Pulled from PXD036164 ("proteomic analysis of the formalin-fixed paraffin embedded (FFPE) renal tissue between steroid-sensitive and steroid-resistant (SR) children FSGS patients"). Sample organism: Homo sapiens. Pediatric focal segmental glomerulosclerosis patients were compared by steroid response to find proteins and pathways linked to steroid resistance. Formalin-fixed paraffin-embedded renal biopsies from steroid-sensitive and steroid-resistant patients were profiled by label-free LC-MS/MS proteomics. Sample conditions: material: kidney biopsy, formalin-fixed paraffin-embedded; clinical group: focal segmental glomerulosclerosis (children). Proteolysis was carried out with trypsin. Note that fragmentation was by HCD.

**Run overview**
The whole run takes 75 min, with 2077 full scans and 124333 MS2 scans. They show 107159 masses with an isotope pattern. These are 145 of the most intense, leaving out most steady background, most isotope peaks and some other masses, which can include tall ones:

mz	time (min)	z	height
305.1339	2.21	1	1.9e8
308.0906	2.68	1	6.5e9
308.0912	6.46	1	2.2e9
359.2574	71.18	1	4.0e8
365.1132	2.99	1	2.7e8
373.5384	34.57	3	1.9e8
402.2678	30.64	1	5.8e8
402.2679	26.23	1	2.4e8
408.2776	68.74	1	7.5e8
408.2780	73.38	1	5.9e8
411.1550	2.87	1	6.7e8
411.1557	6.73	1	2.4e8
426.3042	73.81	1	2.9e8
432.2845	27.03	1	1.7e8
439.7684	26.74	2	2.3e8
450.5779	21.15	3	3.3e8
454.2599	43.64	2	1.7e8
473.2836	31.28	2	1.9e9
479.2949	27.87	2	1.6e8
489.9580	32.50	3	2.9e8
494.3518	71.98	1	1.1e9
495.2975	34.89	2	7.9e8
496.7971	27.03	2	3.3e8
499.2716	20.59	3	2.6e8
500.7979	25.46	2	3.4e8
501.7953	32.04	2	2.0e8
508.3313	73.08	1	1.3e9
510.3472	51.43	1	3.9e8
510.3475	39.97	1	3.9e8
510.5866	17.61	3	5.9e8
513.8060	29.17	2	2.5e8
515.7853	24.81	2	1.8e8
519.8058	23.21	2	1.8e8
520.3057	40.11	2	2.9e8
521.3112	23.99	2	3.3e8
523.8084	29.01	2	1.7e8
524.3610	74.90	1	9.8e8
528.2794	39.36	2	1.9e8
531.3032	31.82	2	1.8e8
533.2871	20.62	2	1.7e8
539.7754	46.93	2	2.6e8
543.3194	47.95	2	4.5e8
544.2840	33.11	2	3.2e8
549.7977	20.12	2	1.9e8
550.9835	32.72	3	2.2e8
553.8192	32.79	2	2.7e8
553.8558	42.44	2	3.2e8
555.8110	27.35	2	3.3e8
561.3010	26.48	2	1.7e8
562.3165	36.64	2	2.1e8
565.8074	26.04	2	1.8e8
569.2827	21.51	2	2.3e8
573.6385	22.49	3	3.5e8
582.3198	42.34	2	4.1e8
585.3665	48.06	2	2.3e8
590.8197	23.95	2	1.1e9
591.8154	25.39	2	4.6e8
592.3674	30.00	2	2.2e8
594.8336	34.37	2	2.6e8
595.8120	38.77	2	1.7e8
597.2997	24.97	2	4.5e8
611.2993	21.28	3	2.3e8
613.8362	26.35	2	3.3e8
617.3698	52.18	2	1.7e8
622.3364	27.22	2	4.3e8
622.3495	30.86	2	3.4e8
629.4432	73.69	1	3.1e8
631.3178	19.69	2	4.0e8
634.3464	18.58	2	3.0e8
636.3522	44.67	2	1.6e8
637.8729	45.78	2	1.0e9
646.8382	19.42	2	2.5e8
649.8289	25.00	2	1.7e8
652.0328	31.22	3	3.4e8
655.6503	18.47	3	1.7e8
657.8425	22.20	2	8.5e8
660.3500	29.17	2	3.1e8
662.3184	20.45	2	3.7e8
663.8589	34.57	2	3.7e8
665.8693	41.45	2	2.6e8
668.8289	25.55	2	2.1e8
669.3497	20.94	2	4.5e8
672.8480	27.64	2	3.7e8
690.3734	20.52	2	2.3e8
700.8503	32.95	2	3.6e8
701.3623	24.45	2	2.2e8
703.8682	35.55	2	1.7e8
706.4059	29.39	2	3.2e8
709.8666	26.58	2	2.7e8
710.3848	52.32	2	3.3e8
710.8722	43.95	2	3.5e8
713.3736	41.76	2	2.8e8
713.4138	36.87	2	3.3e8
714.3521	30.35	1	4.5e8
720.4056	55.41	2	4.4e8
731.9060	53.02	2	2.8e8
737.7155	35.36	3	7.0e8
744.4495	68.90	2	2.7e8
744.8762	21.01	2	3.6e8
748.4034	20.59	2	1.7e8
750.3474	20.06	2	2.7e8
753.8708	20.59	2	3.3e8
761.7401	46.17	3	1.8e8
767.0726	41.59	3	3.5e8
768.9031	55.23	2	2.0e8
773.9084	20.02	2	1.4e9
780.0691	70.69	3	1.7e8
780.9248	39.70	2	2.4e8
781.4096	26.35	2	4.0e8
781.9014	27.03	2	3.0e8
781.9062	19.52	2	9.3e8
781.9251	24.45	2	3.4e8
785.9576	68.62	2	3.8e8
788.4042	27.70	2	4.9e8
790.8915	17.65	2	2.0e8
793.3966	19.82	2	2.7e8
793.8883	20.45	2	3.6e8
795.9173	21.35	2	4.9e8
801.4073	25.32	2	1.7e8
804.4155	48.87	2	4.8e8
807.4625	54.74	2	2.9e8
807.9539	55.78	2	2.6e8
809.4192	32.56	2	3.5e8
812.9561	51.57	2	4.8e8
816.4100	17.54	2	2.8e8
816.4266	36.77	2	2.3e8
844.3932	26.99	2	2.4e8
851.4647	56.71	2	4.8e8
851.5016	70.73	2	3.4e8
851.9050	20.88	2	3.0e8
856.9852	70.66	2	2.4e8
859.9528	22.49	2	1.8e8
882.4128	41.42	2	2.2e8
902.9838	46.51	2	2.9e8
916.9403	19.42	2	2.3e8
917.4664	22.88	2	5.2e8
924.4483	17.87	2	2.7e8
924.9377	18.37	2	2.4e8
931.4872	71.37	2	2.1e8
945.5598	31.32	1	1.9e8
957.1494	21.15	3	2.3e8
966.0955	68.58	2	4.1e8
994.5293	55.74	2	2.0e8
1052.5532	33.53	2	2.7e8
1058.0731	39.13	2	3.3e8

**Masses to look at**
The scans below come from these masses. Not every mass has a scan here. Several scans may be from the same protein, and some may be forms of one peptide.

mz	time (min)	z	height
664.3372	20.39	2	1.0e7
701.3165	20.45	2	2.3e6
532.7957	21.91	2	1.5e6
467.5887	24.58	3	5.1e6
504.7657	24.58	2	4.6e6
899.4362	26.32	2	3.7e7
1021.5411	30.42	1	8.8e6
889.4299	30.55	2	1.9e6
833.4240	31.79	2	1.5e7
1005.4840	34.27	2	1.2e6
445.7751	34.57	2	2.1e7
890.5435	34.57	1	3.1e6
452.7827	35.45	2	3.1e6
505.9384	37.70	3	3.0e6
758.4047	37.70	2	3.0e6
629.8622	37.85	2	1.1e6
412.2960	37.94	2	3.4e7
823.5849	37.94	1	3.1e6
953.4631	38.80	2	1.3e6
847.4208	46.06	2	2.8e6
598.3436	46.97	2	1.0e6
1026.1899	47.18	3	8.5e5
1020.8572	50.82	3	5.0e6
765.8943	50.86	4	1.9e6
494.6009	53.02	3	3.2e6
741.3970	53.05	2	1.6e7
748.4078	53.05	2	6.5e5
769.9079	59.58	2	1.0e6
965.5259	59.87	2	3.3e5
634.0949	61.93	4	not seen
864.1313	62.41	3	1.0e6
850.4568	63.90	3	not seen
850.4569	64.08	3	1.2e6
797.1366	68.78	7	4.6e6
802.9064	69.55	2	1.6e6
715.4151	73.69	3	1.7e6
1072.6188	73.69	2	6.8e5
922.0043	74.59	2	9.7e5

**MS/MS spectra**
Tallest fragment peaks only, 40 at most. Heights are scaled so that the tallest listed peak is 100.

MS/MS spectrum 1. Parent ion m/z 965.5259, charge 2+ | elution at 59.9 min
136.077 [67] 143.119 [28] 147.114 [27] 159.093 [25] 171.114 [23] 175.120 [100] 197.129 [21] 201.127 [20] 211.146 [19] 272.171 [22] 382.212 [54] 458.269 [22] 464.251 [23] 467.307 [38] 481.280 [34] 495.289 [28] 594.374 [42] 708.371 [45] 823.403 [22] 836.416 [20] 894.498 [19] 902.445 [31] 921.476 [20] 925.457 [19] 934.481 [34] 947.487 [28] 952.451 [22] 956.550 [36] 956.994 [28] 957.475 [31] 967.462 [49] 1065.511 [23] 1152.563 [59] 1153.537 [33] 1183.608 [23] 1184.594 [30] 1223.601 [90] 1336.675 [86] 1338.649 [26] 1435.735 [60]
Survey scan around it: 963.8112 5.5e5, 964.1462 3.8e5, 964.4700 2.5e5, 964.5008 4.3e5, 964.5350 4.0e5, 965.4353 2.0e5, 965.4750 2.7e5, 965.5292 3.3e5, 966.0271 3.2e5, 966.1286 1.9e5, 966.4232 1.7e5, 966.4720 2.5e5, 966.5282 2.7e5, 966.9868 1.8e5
Best match: LPNGLVIASLEN[Deamidated]YSPVSR (prob. 99%)
From: Cytochrome b-c1 complex subunit 2, mitochondrial (UQCRC2, P22695)
Fragment ions:
136.077 imm. Y
143.119 int GL-28
171.114 int GL
175.120 y1
197.129 int PV
211.146 b2
382.212 b4
458.269 y4
481.280 int PNGLV
495.289 b5
708.371 y6
823.403 y7
952.451 y8
956.994 prec-17(2+)
1065.511 y9
1152.563 y10
1223.601 y11
1336.675 y12
1435.735 y13

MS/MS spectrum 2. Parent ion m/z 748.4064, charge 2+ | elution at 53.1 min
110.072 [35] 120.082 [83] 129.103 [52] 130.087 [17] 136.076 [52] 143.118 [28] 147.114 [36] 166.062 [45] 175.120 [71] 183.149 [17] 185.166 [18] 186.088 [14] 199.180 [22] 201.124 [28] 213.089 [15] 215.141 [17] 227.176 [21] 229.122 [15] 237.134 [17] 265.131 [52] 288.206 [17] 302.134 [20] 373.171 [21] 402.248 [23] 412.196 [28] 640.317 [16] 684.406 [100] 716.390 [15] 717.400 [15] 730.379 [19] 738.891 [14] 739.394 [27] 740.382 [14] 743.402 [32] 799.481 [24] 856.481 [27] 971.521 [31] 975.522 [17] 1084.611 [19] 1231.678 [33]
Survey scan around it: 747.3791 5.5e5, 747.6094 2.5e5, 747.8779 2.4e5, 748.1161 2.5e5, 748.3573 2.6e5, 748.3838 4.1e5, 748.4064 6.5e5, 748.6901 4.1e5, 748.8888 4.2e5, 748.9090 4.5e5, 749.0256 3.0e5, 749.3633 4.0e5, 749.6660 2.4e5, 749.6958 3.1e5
Best match: [Formyl]-HVFIDLPTLQER (prob. 85%)
From: Mitochondrial inner membrane m-AAA protease component paraplegin (SPG7, Q9UQ90)
Fragment ions:
110.072 imm. H
120.082 imm. F
166.062 b1
175.120 y1
201.124 int ID-28
215.141 int TL
229.122 int ID
237.134 a2
265.131 b2
412.196 b3
640.317 b5
739.394 prec-18(2+)
743.402 y6
856.481 y7
971.521 y8
1084.611 y9
1231.678 y10

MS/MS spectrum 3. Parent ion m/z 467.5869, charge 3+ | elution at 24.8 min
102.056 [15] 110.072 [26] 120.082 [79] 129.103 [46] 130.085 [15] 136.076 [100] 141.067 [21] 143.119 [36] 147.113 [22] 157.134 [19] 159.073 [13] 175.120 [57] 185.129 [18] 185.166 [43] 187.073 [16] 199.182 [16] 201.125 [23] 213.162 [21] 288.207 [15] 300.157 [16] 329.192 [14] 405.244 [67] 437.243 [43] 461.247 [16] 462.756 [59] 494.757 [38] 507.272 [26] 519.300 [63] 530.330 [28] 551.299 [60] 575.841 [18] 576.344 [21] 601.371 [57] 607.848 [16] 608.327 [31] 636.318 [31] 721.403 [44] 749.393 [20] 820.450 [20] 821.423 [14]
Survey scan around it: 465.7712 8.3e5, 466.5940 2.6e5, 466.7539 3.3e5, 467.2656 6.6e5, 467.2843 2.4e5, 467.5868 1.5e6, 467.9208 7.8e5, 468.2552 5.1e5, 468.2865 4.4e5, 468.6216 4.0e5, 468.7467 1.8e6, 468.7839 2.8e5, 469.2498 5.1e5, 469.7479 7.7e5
Best match: ADILDGALM[Oxidation]RPGR (prob. 99%)
From: Mitochondrial inner membrane m-AAA protease component paraplegin (SPG7, Q9UQ90)
Fragment ions:
175.120 y1
187.073 b2
300.157 b3
329.192 y3
405.244 y8-64(2+)
437.243 y8(2+)
462.756 y9-64(2+)
494.757 y9(2+)
519.300 y10-64(2+)
551.299 y10(2+)
575.841 y11-64(2+)
576.344 y11-64(2+) isotope
607.848 y11(2+)

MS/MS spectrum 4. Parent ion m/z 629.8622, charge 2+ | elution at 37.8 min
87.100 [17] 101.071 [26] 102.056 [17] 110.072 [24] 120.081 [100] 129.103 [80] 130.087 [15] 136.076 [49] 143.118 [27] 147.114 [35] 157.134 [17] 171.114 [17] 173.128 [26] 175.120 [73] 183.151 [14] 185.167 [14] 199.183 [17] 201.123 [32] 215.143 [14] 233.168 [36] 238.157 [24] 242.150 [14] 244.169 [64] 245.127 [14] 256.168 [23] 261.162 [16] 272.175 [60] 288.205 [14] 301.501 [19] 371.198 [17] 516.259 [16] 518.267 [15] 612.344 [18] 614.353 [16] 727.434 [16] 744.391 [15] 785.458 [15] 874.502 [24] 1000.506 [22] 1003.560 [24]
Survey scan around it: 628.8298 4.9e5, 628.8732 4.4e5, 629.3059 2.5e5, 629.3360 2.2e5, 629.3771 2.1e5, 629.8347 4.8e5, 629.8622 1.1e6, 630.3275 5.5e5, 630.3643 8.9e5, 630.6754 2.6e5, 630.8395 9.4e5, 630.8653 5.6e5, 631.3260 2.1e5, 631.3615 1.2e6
Best match: K[Formyl]VEFIQELPK (prob. 85%)
From: Acyl-coenzyme A synthetase ACSM3, mitochondrial (ACSM3, Q53FZ2)
Fragment ions:
101.071 imm. Q
102.056 imm. E
120.081 imm. F
129.103 a1
130.087 y1-17
147.114 y1
238.157 b2-18
244.169 y2
256.168 b2
371.198 int IQE
518.267 int EFIQ
614.353 y5
727.434 y6
874.502 y7
1003.560 y8

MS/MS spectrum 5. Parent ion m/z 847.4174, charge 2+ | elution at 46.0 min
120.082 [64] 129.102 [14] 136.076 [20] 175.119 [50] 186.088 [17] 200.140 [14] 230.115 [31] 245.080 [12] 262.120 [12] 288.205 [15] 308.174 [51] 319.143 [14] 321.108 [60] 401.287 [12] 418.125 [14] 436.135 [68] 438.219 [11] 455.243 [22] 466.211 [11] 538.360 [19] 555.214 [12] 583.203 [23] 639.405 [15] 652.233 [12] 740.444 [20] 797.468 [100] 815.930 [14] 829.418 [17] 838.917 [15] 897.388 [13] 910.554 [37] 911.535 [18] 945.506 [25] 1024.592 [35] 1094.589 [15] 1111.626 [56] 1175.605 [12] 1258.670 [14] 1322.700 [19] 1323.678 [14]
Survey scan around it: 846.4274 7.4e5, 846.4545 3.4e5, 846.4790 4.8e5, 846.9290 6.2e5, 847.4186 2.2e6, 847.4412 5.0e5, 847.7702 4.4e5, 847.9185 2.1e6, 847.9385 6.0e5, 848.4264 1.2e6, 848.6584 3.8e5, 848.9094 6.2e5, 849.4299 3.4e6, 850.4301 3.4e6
Best match: [Formyl]-YEDFSNLGTTHLLR (prob. 90%)
From: Cytochrome b-c1 complex subunit 2, mitochondrial (UQCRC2, P22695)
Fragment ions:
120.082 imm. F
136.076 imm. Y
175.119 y1
245.080 int ED
288.205 y2
321.108 b2
401.287 y3
418.125 b3-18
436.135 b3
555.214 a4
583.203 b4
639.405 y5
652.233 b5-18
740.444 y6
797.468 y7
910.554 y8
1024.592 y9
1094.589 y10-17
1111.626 y10

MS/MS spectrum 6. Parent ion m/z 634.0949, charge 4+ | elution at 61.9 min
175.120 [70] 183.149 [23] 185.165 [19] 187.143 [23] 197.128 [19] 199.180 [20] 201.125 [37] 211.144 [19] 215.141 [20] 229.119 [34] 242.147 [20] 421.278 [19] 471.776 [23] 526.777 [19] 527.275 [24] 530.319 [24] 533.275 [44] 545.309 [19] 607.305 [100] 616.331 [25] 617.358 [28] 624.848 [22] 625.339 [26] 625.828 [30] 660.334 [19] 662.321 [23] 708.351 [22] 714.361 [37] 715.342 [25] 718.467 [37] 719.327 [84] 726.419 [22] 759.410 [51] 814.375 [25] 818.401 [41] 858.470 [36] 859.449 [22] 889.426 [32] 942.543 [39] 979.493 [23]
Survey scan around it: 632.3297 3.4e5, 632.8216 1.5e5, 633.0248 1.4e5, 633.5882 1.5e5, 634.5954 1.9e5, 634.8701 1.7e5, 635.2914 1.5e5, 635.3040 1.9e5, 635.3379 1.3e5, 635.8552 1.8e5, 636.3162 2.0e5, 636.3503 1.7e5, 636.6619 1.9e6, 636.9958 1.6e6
Best match: LPPLPVTPGM[Oxidation]EGAGVVIAVGEGVSDR (prob. 90%)
From: Synaptic vesicle membrane protein VAT-1 homolog (VAT1, Q99536)
Fragment ions:
175.120 y1
183.149 a2
211.144 b2
421.278 b4
533.275 y5
662.321 y6
719.327 y7
818.401 y8
889.426 y9

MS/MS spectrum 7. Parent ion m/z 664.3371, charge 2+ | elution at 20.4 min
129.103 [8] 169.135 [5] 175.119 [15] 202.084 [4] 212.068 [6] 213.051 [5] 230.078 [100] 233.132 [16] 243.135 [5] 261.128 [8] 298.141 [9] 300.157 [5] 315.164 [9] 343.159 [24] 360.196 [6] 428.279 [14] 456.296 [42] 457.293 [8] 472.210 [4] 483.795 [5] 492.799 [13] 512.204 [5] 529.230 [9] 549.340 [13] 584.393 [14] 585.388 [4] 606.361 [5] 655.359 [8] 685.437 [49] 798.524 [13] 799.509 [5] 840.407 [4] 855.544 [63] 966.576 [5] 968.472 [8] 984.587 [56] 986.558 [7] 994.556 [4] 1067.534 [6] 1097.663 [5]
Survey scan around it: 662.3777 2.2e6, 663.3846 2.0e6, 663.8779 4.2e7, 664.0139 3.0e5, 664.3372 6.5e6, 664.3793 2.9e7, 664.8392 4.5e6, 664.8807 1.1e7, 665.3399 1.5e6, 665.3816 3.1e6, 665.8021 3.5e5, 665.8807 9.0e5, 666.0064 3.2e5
Best match: M[Oxidation]LVQNDITSYK (prob. 90%)
From: Acyl-coenzyme A synthetase ACSM3, mitochondrial (ACSM3, Q53FZ2)
Fragment ions:
129.103 y1-18
233.132 a2
261.128 b2
360.196 b3
840.407 y7
968.472 y8
1067.534 y9

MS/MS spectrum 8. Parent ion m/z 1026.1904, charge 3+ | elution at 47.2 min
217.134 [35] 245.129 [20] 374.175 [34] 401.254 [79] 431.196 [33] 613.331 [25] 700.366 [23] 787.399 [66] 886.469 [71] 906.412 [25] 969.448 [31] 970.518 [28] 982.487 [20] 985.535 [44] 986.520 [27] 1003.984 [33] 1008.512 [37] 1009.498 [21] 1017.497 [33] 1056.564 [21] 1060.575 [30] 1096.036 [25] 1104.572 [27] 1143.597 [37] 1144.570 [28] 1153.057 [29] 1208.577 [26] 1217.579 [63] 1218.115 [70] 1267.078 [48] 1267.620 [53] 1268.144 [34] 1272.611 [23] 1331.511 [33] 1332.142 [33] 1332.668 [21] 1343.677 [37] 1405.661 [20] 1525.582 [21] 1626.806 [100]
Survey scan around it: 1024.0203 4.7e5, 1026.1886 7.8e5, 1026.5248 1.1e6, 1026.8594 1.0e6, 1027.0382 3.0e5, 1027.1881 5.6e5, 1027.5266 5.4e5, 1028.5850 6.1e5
Best match: IGPFEVENALNEHPSVAESAVVSSPDP[Oxidation]IR (prob. 35%)
From: Acyl-coenzyme A synthetase ACSM3, mitochondrial (ACSM3, Q53FZ2), if the peptide is right
Fragment ions:
217.134 int PF-28
245.129 int PF
401.254 y3
613.331 y5
700.366 y6
787.399 y7
886.469 y8
985.535 y9
1003.984 y19(2+)
1056.564 y10
1096.036 b21(2+)
1143.597 y11
1144.570 y22-17(2+)
1153.057 y22(2+)
1208.577 y23-18(2+)
1217.579 y23(2+)
1272.611 b25-17(2+)
1343.677 y13
1626.806 y16

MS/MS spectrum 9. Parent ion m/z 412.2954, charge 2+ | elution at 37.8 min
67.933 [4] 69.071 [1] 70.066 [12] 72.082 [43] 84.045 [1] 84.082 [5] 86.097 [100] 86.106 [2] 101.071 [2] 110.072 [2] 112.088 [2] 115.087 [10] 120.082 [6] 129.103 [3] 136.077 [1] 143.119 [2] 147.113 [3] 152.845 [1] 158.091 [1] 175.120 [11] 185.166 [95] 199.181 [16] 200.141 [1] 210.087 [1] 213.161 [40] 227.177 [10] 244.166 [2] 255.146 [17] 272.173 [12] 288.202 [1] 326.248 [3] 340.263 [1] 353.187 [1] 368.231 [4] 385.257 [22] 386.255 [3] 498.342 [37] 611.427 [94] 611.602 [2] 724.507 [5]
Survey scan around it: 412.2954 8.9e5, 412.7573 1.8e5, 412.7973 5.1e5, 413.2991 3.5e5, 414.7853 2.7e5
Best match: VILILPR (prob. 90%); VLLLLPR (prob. 10%)
From: Acyl-coenzyme A synthetase ACSM3, mitochondrial (ACSM3, Q53FZ2) (or a close relative)
Fragment ions, taking the likeliest candidate:
70.066 imm. P
72.082 imm. V
86.097 imm. L/I
112.088 imm. R-17
158.091 y1-17
175.120 y1
185.166 a2
199.181 int IL-28
213.161 b2
227.177 int IL
255.146 y2-17
272.173 y2
326.248 b3
340.263 int ILI
368.231 y3-17
385.257 y3
498.342 y4
611.427 y5
724.507 y6

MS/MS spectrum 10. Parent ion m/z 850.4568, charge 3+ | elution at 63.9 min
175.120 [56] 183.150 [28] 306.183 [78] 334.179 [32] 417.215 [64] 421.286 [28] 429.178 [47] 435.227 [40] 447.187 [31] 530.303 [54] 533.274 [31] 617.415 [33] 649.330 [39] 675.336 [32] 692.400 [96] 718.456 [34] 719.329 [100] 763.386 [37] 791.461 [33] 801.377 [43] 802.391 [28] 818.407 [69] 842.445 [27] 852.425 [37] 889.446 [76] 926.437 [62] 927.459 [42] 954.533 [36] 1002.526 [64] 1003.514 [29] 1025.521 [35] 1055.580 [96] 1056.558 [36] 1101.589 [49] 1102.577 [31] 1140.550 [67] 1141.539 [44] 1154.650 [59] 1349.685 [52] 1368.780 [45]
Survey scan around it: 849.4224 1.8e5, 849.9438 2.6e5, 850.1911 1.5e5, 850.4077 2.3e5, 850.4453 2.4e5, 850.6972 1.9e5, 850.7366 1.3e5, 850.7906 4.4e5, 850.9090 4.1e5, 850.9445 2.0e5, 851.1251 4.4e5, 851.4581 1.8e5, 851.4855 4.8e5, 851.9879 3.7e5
Best match: LPPLPVTP[Oxidation]GM[Oxidation]EGAGVVIAVGEGVSDR (prob. 35%)
From: Synaptic vesicle membrane protein VAT-1 homolog (VAT1, Q99536), if the peptide is right
Fragment ions:
175.120 y1
183.150 a2
421.286 b4
533.274 y5
617.415 b6
718.456 b7
719.329 y7
801.377 y8-17
818.407 y8
889.446 y9
1002.526 y10
1101.589 y11
1349.685 b14

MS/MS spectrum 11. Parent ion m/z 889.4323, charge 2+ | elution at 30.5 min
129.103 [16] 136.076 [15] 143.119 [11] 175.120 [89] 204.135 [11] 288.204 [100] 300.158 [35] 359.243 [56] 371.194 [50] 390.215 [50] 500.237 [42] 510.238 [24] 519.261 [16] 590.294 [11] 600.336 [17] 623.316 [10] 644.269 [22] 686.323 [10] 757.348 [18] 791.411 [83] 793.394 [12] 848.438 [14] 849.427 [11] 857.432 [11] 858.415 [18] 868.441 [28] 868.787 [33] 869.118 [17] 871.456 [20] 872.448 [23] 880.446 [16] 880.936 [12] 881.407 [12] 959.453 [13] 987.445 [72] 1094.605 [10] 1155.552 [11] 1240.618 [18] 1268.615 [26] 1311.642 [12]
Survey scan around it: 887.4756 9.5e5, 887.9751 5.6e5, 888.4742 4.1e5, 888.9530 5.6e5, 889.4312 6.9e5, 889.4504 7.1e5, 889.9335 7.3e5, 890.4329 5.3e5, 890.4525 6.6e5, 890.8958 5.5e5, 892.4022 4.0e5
Best match: AGDREDITEPAIC[Trioxidation]ALR (prob. 90%)
From: Catenin beta-1 (CTNNB1, P35222)
Fragment ions:
175.120 y1
288.204 y2
359.243 y3
510.238 y4
623.316 y5
644.269 b6
757.348 b7
791.411 y7
959.453 a9
987.445 b9
1240.618 a12
1268.615 b12

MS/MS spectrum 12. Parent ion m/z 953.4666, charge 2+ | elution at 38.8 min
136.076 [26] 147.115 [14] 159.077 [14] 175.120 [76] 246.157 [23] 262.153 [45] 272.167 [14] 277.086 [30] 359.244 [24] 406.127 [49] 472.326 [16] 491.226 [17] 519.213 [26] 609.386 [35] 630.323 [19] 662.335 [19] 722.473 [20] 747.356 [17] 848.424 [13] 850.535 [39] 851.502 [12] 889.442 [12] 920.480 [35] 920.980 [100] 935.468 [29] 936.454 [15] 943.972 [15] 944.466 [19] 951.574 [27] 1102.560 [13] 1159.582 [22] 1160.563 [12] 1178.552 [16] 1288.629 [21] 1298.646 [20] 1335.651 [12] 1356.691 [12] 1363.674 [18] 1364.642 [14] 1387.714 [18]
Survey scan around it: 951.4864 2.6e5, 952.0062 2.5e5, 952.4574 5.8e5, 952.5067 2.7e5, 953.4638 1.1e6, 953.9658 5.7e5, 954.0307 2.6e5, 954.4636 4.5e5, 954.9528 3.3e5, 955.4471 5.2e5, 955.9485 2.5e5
Best match: M[Oxidation]EEIVEGC[Trioxidation]TGALHILAR (prob. 90%)
From: Catenin beta-1 (CTNNB1, P35222) (or a close relative)
Fragment ions:
159.077 int TG
175.120 y1
246.157 y2
277.086 b2
359.244 y3
406.127 b3
472.326 y4
519.213 b4
609.386 y5
722.473 y6
850.535 y8
944.466 prec-18(2+)
951.574 y9
1102.560 y10
1159.582 y11
1288.629 y12
1387.714 y13

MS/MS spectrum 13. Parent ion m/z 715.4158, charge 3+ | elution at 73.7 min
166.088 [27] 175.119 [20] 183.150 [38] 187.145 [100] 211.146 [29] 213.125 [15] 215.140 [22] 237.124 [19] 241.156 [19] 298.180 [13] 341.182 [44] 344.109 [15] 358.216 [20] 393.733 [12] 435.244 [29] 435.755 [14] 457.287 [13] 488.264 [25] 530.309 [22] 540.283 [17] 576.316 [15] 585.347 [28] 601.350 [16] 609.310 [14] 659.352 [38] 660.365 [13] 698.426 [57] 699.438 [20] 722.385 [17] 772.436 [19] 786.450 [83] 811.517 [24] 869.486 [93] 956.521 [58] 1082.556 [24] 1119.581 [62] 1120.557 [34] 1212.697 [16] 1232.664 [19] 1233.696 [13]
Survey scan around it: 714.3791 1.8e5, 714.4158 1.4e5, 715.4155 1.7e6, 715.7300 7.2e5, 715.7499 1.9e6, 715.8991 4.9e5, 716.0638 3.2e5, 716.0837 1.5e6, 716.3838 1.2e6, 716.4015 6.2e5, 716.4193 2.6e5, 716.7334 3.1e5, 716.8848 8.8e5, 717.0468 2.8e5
Best match: TIPLFVQLLYSPIENIQR (prob. 99%)
From: Catenin beta-1 (CTNNB1, P35222)
Fragment ions:
175.119 y1
183.150 int IP-28
187.145 a2
211.146 int IP
215.140 b2
298.180 int SPI
358.216 int PLF
435.244 y7(2+)
530.309 y4
659.352 y5
698.426 int PLFVQL
772.436 y6
869.486 y7
956.521 y8
1119.581 y9
1232.664 y10

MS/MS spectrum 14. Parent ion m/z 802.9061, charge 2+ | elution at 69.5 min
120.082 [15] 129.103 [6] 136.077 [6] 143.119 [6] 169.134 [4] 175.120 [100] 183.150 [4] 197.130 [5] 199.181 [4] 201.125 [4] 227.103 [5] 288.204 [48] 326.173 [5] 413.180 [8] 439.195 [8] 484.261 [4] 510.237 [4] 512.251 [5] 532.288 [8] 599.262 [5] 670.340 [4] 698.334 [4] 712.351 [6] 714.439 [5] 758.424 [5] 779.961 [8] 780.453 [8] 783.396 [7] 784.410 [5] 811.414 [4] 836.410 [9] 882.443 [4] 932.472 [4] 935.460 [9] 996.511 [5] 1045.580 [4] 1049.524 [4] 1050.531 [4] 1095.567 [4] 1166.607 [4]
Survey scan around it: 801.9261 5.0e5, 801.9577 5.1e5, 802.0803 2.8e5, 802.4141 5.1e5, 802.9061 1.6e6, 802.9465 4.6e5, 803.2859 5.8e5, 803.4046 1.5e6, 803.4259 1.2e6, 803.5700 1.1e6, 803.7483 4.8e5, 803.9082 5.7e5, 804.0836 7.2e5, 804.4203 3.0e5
Best match: VPEWWLANVAC[Trioxidation]LR (prob. 85%)
From: Acyl-coenzyme A synthetase ACSM3, mitochondrial (ACSM3, Q53FZ2)
Fragment ions:
169.134 a2
175.120 y1
197.130 b2
227.103 int PE
288.204 y2
326.173 b3
439.195 y3
484.261 a4
510.237 y4
512.251 b4
599.262 int PEWW
670.340 a5
698.334 b5
712.351 int PEWWL
811.414 b6
1095.567 b9
1166.607 b10

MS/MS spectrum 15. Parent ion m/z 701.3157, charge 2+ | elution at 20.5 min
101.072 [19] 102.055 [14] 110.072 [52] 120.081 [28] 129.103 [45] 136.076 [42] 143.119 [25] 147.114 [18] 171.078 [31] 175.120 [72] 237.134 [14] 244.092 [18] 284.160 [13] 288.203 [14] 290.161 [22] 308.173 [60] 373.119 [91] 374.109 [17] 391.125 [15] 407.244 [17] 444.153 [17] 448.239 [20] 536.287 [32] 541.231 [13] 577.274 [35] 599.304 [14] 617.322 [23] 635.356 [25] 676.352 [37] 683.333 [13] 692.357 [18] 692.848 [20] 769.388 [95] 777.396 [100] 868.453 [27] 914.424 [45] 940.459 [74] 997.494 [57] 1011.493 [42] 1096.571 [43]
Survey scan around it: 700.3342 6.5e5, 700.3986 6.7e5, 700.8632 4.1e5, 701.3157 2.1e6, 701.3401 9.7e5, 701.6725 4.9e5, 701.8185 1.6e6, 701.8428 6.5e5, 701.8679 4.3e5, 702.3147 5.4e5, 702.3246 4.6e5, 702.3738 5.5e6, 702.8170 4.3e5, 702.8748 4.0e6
Best match: ENM[Oxidation]AYTVEC[Carbamidomethyl]LR (prob. 99%)
From: Cytochrome b-c1 complex subunit 2, mitochondrial (UQCRC2, P22695)
Fragment ions:
102.055 a1
136.076 imm. Y
175.120 y1
244.092 b2
288.203 y2
373.119 b3-18
374.109 b3-17
391.125 b3
444.153 b4-18
448.239 y3
577.274 y4
676.352 y5
777.396 y6
940.459 y7
1011.493 y8

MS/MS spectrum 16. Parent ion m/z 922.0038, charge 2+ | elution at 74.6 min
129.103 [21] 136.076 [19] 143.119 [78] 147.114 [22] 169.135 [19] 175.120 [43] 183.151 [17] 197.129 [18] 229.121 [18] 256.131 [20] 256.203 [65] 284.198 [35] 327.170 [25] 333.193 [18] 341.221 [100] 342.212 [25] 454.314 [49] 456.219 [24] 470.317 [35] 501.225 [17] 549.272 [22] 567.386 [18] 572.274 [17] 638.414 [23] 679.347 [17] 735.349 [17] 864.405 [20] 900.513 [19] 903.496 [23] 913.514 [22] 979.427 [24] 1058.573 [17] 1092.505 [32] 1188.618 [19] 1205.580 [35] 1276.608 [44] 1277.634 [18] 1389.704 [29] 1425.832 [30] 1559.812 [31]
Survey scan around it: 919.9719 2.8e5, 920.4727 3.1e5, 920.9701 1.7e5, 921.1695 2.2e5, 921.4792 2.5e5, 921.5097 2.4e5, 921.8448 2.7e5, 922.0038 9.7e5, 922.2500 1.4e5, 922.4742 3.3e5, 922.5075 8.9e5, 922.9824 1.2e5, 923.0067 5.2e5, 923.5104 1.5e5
Best match: [Carbamidomethyl]-ILGILALIDEGETDWK (prob. 65%)
From: Inorganic pyrophosphatase 2, mitochondrial (PPA2, Q9H2U2), if the peptide is right
Fragment ions:
129.103 y1-18
143.119 a1
147.114 y1
229.121 int ID
256.203 a2
284.198 b2
333.193 y2
341.221 b3
454.314 b4
549.272 y4
567.386 b5
638.414 b6
735.349 y6
1092.505 y9
1205.580 y10
1276.608 y11
1389.704 y12
1559.812 y14

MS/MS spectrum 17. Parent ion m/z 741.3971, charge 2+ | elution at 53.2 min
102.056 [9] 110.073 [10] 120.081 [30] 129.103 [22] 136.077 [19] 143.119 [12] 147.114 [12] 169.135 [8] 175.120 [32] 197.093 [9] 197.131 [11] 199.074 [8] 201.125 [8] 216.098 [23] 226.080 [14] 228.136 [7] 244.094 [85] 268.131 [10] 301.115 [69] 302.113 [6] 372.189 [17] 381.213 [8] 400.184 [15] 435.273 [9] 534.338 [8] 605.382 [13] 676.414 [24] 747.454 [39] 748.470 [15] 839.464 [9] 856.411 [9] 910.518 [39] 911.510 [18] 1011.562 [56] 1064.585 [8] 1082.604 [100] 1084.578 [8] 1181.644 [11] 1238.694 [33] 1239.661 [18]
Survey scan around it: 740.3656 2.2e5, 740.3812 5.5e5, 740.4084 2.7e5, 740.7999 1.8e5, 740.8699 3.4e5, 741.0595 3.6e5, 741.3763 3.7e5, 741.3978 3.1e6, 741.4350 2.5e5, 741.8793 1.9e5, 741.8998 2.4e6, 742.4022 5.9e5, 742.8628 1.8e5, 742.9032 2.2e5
Best match: NEGVATYAAAVLFR (prob. 99%)
From: Catenin beta-1 (CTNNB1, P35222)
Fragment ions:
102.056 imm. E
120.081 imm. F
136.077 imm. Y
175.120 y1
216.098 a2
226.080 b2-18
228.136 int GVA
244.094 b2
301.115 b3
372.189 a4
400.184 b4
435.273 y3
534.338 y4
605.382 y5
676.414 y6
747.454 y7
910.518 y8
1011.562 y9
1064.585 y10-18
1082.604 y10
1238.694 y12

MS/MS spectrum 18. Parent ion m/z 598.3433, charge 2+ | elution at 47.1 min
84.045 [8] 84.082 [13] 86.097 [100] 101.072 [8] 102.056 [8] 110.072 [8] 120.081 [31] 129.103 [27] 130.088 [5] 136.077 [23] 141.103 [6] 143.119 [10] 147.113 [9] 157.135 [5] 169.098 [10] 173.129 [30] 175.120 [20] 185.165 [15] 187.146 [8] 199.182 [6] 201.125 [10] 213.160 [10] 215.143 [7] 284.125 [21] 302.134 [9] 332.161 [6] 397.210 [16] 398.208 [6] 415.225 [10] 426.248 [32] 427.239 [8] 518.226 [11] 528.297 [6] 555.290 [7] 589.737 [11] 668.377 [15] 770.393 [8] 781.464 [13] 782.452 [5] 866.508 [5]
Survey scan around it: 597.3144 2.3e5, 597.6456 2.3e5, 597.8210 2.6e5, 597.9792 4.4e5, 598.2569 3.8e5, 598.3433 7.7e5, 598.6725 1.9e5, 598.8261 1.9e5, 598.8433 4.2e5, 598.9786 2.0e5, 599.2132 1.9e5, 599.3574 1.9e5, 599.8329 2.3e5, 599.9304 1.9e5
Best match: [Acetyl]-SATLILEPPGR (prob. 99%)
From: Peroxisomal succinyl-coenzyme A thioesterase (ACOT4, Q8N9L9)
Fragment ions:
84.045 imm. E-18
86.097 imm. L/I
102.056 a1
175.120 y1
284.125 b3-18
302.134 b3
397.210 b4-18
415.225 b4
426.248 y4
528.297 b5
555.290 y5
668.377 y6
781.464 y7

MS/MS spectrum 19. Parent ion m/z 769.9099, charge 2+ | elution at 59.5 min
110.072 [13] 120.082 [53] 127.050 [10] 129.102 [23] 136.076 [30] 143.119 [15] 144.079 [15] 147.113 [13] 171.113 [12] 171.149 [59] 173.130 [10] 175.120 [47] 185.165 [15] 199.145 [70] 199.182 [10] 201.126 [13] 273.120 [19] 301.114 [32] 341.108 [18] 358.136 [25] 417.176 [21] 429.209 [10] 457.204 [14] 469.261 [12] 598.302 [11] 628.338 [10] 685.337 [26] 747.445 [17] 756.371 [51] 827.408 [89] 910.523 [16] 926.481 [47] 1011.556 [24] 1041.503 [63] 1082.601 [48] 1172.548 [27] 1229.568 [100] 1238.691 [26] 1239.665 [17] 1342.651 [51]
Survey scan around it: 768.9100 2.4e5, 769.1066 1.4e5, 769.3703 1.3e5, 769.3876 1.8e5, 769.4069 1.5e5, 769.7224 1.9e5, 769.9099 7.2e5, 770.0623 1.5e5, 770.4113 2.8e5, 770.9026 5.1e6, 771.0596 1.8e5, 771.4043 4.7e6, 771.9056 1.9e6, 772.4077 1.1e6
Best match: NE[Carbamidomethyl]GVATYAAAVLFR (prob. 40%); [Carbamidomethyl]-NEGVATYAAAVLFR (prob. 30%)
From: Catenin beta-1 (CTNNB1, P35222), if the peptide is right
Fragment ions, taking the likeliest candidate:
120.082 imm. F
136.076 imm. Y
175.120 y1
273.120 a2
301.114 b2
341.108 b3-17
358.136 b3
429.209 a4
457.204 b4
747.445 y7
910.523 y8
1011.556 y9
1082.601 y10
1238.691 y12

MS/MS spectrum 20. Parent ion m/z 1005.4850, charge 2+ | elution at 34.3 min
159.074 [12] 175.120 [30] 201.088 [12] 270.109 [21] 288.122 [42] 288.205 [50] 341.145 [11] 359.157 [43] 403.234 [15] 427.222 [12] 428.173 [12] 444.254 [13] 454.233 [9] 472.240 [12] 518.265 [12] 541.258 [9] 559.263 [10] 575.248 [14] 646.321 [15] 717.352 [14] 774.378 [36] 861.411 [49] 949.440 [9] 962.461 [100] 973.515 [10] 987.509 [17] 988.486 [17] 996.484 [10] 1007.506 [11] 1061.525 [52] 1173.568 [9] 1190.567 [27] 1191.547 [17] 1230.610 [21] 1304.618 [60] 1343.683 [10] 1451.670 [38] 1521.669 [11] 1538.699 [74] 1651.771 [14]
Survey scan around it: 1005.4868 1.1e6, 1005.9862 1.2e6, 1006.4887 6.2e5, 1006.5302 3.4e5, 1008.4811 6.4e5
Best match: ASEALSFNEVTSGAQDDLR (prob. 99%)
From: Mitochondrial inner membrane m-AAA protease component paraplegin (SPG7, Q9UQ90)
Fragment ions:
159.074 b2
175.120 y1
201.088 int EA
270.109 b3-18
288.122 b3
288.205 y2
341.145 b4-18
359.157 b4
403.234 y3
454.233 b5-18
472.240 b5
518.265 y4
541.258 b6-18
559.263 b6
646.321 y5
717.352 y6
774.378 y7
861.411 y8
949.440 b9
962.461 y9
996.484 prec-18(2+)
1061.525 y10
1190.567 y11
1304.618 y12
1451.670 y13
1521.669 y14-17
1538.699 y14
1651.771 y15

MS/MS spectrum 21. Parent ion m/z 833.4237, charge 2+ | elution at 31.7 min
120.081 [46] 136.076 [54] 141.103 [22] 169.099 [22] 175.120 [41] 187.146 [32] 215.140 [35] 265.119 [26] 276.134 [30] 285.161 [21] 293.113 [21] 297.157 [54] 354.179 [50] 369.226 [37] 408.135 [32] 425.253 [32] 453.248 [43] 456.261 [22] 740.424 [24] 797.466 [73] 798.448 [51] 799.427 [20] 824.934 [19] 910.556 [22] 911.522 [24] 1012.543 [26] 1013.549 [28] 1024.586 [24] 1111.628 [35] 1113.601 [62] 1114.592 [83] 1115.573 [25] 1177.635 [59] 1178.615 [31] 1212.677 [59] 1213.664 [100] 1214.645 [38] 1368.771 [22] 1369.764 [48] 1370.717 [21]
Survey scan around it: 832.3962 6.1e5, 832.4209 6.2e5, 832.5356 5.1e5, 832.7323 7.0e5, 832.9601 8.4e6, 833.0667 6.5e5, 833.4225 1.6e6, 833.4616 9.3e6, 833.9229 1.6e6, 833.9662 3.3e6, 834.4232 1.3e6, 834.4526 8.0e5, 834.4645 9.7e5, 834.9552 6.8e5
Compared with scan 5, the neutral mass is about 27.99 Da lighter. Recurring here: that scan's y1, y7, y8, y9 and y10. Moved by the same mass: scan 5's b2 to 293.113.
Best match: YEDFSNLGTTHLLR (prob. 99%)
From: Cytochrome b-c1 complex subunit 2, mitochondrial (UQCRC2, P22695)
Fragment ions:
120.081 imm. F
136.076 imm. Y
175.120 y1
265.119 a2
293.113 b2
408.135 b3
453.248 int TTHL
797.466 y7
910.556 y8
1024.586 y9
1111.628 y10

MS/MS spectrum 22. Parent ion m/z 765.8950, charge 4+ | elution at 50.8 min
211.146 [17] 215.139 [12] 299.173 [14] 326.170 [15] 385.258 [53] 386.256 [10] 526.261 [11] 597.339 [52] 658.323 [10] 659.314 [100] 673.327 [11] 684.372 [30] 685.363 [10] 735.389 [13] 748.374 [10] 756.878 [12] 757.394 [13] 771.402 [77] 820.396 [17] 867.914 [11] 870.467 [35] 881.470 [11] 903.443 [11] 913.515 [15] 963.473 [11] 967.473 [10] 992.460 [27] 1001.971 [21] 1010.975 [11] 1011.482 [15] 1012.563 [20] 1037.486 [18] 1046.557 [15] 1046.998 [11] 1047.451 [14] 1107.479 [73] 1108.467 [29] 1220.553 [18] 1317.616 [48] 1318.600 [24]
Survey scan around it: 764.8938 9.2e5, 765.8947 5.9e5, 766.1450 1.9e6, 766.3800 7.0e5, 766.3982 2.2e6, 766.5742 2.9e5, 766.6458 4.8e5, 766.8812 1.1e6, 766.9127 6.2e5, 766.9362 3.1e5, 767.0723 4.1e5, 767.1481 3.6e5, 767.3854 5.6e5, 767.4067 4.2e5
Best match: IGPFEVENALNEHPSVAESAVVSSPDPIR (prob. 90%)
From: Acyl-coenzyme A synthetase ACSM3, mitochondrial (ACSM3, Q53FZ2)
Fragment ions:
299.173 y5(2+)
326.170 int DPI
385.258 y3
597.339 y5
684.372 y6
757.394 y15(2+)
771.402 y7
870.467 y8
967.473 b18(2+)

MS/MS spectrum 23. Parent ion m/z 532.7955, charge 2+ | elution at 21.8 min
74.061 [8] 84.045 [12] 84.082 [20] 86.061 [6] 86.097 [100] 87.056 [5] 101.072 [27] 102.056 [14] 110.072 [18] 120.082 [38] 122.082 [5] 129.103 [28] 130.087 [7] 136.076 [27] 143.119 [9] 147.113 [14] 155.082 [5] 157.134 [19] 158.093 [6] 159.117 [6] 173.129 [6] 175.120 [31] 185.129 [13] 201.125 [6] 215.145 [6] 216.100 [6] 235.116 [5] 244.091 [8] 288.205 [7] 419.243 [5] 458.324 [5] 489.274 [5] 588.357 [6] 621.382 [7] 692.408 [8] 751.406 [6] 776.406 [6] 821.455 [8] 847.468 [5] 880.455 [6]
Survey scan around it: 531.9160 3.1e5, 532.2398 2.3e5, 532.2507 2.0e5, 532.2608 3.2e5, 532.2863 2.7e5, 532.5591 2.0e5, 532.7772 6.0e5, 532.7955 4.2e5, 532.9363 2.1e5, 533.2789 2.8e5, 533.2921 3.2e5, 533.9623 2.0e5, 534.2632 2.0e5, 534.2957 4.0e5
Best match: LAEYSVNIR (prob. 99%)
From: Protein SERAC1 (SERAC1, Q96JX3)
Fragment ions:
84.045 imm. E-18
86.097 imm. L/I
87.056 imm. N
102.056 imm. E
136.076 imm. Y
157.134 a2
158.093 y1-17
175.120 y1
185.129 b2
288.205 y2
588.357 y5
751.406 y6
880.455 y7

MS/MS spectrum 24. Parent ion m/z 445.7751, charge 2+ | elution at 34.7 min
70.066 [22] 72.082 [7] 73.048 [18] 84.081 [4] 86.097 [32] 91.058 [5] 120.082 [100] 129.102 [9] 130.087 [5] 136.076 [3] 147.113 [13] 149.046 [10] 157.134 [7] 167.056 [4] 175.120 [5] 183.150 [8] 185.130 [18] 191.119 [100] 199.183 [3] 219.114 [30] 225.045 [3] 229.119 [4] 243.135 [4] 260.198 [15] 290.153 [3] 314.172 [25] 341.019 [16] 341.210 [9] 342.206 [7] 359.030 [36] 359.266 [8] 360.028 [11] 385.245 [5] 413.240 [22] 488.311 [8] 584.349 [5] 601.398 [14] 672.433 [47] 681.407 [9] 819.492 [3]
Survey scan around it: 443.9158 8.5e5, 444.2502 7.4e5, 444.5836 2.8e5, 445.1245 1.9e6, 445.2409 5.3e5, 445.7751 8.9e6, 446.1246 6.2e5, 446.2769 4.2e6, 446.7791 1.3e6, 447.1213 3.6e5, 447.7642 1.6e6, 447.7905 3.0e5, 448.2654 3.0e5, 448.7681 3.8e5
Best match: AFALEVIK (prob. 99%)
From: Inorganic pyrophosphatase 2, mitochondrial (PPA2, Q9H2U2)
Fragment ions:
72.082 imm. V
84.081 imm. K-17
86.097 imm. L/I
120.082 imm. F
129.102 y1-18
130.087 y1-17
147.113 y1
157.134 int AL-28
185.130 int AL
191.119 a2
219.114 b2
229.119 int EV
243.135 int LE
260.198 y2
290.153 b3
314.172 int ALE
342.206 int LEV
359.266 y3
413.240 int ALEV
488.311 y4
601.398 y5
672.433 y6
819.492 y7

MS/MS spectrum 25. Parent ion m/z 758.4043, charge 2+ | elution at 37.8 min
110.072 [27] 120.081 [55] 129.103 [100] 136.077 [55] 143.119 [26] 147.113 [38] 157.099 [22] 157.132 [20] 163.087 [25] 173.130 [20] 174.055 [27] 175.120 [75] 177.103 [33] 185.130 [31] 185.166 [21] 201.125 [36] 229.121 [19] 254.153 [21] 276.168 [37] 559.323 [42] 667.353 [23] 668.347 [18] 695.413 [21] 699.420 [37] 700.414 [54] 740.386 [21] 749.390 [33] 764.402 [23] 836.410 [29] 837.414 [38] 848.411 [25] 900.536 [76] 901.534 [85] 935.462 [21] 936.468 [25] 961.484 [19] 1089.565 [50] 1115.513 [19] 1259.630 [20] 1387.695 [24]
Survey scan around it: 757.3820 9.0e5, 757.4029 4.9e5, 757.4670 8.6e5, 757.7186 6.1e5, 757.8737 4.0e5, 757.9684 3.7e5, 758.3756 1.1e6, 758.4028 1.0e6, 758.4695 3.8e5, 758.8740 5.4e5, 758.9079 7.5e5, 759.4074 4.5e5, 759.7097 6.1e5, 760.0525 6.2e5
Best match: KPSNPAFWWINR (prob. 90%)
From: Acyl-coenzyme A synthetase ACSM3, mitochondrial (ACSM3, Q53FZ2)
Fragment ions:
120.081 imm. F
175.120 y1
749.390 prec-18(2+)
1089.565 y8
1387.695 y11

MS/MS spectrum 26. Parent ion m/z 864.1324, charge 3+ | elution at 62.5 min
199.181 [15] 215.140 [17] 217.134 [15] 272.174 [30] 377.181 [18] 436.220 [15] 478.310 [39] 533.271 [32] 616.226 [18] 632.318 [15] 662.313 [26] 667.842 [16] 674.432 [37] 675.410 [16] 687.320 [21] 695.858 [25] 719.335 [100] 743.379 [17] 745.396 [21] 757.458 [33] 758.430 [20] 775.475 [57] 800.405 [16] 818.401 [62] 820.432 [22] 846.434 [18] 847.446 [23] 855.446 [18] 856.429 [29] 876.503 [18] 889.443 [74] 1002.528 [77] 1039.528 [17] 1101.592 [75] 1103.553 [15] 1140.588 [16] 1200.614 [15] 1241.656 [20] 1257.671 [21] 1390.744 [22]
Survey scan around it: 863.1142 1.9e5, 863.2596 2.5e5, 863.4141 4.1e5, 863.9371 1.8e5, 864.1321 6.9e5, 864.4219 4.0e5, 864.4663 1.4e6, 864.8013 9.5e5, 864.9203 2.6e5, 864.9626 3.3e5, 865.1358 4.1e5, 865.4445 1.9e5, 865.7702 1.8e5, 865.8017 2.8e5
Best match: [Carbamidomethyl]-LPPLPVTP[Oxidation]GMEGAGVVIAVGEGVSDR (prob. 35%); [Carbamidomethyl]-LPPLPVTPGM[Oxidation]EGAGVVIAVGEGVSDR (prob. 5%)
From: Synaptic vesicle membrane protein VAT-1 homolog (VAT1, Q99536), if the peptide is right
Fragment ions, taking the likeliest candidate:
377.181 y3
436.220 y9-18(2+)
478.310 b4
533.271 y5
662.313 y6
674.432 b6
719.335 y7
757.458 b7-18
775.475 b7
818.401 y8
889.443 y9
1002.528 y10
1101.592 y11

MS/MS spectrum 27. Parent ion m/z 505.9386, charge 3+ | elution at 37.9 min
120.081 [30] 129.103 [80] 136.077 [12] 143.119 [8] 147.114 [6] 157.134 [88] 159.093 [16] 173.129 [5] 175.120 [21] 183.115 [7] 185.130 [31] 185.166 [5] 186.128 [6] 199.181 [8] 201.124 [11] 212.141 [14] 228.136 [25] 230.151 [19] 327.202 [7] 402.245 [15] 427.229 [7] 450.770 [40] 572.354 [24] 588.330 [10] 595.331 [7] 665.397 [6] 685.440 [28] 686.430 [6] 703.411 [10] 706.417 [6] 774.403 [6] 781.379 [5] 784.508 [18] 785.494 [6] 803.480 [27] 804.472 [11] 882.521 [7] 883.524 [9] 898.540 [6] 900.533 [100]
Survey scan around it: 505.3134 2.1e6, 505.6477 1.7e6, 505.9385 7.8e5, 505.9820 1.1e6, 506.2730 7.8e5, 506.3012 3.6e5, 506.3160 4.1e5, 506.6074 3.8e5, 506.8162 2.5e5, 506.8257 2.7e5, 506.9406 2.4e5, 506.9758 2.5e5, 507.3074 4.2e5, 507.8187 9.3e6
Best match: KPSNPAFWWINR (prob. 90%)
From: Acyl-coenzyme A synthetase ACSM3, mitochondrial (ACSM3, Q53FZ2)
Fragment ions:
120.081 imm. F
159.093 imm. W
175.120 y1
402.245 y3
427.229 b4
588.330 y4
595.331 b6
774.403 y5
Apparently also in the isolation window: LNVLANVIR, charge 2, m/z 506.32; its peaks: b2 228.136, b3 327.202, y5 572.354, y6 685.440, y7 784.508

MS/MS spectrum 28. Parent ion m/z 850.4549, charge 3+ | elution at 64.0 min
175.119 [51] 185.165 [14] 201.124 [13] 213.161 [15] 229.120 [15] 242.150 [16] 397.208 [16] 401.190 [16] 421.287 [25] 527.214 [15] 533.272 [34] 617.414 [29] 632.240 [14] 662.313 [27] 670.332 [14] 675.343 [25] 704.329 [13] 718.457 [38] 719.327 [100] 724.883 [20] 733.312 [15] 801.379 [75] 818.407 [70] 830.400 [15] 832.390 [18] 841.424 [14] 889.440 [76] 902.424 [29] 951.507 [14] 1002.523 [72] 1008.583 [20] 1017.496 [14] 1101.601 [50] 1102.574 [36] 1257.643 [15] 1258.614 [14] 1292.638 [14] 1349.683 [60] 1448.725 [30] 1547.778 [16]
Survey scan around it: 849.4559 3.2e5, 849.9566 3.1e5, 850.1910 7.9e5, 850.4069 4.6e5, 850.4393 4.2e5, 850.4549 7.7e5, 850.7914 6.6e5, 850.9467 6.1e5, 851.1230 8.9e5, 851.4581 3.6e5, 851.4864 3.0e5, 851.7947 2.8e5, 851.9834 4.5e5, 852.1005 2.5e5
Best match: LPPLPVTP[Oxidation]GM[Oxidation]EGAGVVIAVGEGVSDR (prob. 35%)
From: Synaptic vesicle membrane protein VAT-1 homolog (VAT1, Q99536), if the peptide is right
Fragment ions:
175.119 y1
185.165 int VI-28
201.124 int VT
213.161 int VI
401.190 y8-17(2+)
421.287 b4
533.272 y5
662.313 y6
718.457 b7
719.327 y7
801.379 y8-17
818.407 y8
889.440 y9
1002.523 y10
1101.601 y11
1292.638 b13
1349.683 b14
1448.725 b15

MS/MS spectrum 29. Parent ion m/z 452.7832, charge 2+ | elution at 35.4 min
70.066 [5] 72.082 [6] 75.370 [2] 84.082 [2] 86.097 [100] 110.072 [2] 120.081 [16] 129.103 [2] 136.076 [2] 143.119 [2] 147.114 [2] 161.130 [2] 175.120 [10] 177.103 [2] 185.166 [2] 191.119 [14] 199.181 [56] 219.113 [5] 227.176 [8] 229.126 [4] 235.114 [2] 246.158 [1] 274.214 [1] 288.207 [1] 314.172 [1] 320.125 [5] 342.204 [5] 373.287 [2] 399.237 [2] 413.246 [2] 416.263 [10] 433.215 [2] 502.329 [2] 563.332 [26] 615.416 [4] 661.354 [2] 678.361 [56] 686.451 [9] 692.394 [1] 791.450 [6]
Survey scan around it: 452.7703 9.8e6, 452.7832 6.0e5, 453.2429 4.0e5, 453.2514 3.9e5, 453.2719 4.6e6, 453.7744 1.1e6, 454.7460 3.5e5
Best match: none found

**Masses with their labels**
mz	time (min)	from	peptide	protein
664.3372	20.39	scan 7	M[Oxidation]LVQNDITSYK	ACSM3
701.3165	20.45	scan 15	ENM[Oxidation]AYTVEC[Carbamidomethyl]LR	UQCRC2
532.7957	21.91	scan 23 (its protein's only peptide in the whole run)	LAEYSVNIR	SERAC1 (rests on one peptide)
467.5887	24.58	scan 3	ADILDGALM[Oxidation]RPGR	SPG7
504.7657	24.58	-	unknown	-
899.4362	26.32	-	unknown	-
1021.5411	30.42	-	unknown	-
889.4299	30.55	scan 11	AGDREDITEPAIC[Trioxidation]ALR	CTNNB1
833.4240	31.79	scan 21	YEDFSNLGTTHLLR	UQCRC2
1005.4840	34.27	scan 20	ASEALSFNEVTSGAQDDLR	SPG7
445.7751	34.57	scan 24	AFALEVIK	PPA2
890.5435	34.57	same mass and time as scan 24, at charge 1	AFALEVIK	PPA2
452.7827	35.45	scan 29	unknown	-
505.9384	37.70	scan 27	KPSNPAFWWINR	ACSM3
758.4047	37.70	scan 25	KPSNPAFWWINR	ACSM3
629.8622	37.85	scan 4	K[Formyl]VEFIQELPK	ACSM3
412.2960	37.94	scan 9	VILILPR	ACSM3 (or a close relative)
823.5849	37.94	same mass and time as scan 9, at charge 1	VILILPR	ACSM3 (or a close relative)
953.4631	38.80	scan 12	M[Oxidation]EEIVEGC[Trioxidation]TGALHILAR	CTNNB1 (or a close relative)
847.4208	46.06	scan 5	[Formyl]-YEDFSNLGTTHLLR	UQCRC2
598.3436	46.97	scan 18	[Acetyl]-SATLILEPPGR	ACOT4
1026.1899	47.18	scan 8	IGPFEVENALNEHPSVAESAVVSSPDP[Oxidation]IR (only a guess)	ACSM3, if the peptide is right
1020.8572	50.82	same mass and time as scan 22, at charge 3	IGPFEVENALNEHPSVAESAVVSSPDPIR	ACSM3
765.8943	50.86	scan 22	IGPFEVENALNEHPSVAESAVVSSPDPIR	ACSM3
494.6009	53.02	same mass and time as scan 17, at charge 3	NEGVATYAAAVLFR	CTNNB1
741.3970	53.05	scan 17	NEGVATYAAAVLFR	CTNNB1
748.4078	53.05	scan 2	[Formyl]-HVFIDLPTLQER	SPG7
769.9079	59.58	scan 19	NE[Carbamidomethyl]GVATYAAAVLFR (only a guess)	CTNNB1, if the peptide is right
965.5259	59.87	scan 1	LPNGLVIASLEN[Deamidated]YSPVSR	UQCRC2
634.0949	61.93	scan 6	LPPLPVTPGM[Oxidation]EGAGVVIAVGEGVSDR	VAT1
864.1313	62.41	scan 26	[Carbamidomethyl]-LPPLPVTP[Oxidation]GMEGAGVVIAVGEGVSDR (only a guess)	VAT1, if the peptide is right
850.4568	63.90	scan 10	LPPLPVTP[Oxidation]GM[Oxidation]EGAGVVIAVGEGVSDR (only a guess)	VAT1, if the peptide is right
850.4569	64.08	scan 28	LPPLPVTP[Oxidation]GM[Oxidation]EGAGVVIAVGEGVSDR (only a guess)	VAT1, if the peptide is right
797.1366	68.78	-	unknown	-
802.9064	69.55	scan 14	VPEWWLANVAC[Trioxidation]LR	ACSM3
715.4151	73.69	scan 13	TIPLFVQLLYSPIENIQR	CTNNB1
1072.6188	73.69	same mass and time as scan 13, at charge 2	TIPLFVQLLYSPIENIQR	CTNNB1
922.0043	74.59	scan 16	[Carbamidomethyl]-ILGILALIDEGETDWK (uncertain)	PPA2, if the peptide is right

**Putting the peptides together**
- Scans 1, 5, 15 and 21: 3 peptides of Cytochrome b-c1 complex subunit 2, mitochondrial (UQCRC2, P22695). These scans cover residues 43-60, 71-84 and 117-127 of its 453 residues.
- Scans 2, 3 and 20: 3 peptides of Mitochondrial inner membrane m-AAA protease component paraplegin (SPG7, Q9UQ90). These scans cover residues 458-470, 474-485 and 634-652 of its 795 residues.
- Scans 4, 7, 9, 14, 22, 25 and 27: 6 peptides of Acyl-coenzyme A synthetase ACSM3, mitochondrial (ACSM3, Q53FZ2). These scans cover residues 77-88, 123-142, 332-342, 488-516 and 558-567 of its 586 residues. 1 of the peptides could also come from a close relative. Scan 8 may belong here too.
- Scans 11, 12, 13 and 17: 4 peptides of Catenin beta-1 (CTNNB1, P35222). These scans cover residues 454-469, 566-582, 595-612 and 648-661 of its 781 residues. 1 of the peptides could also come from a close relative. Scan 19 may belong here too.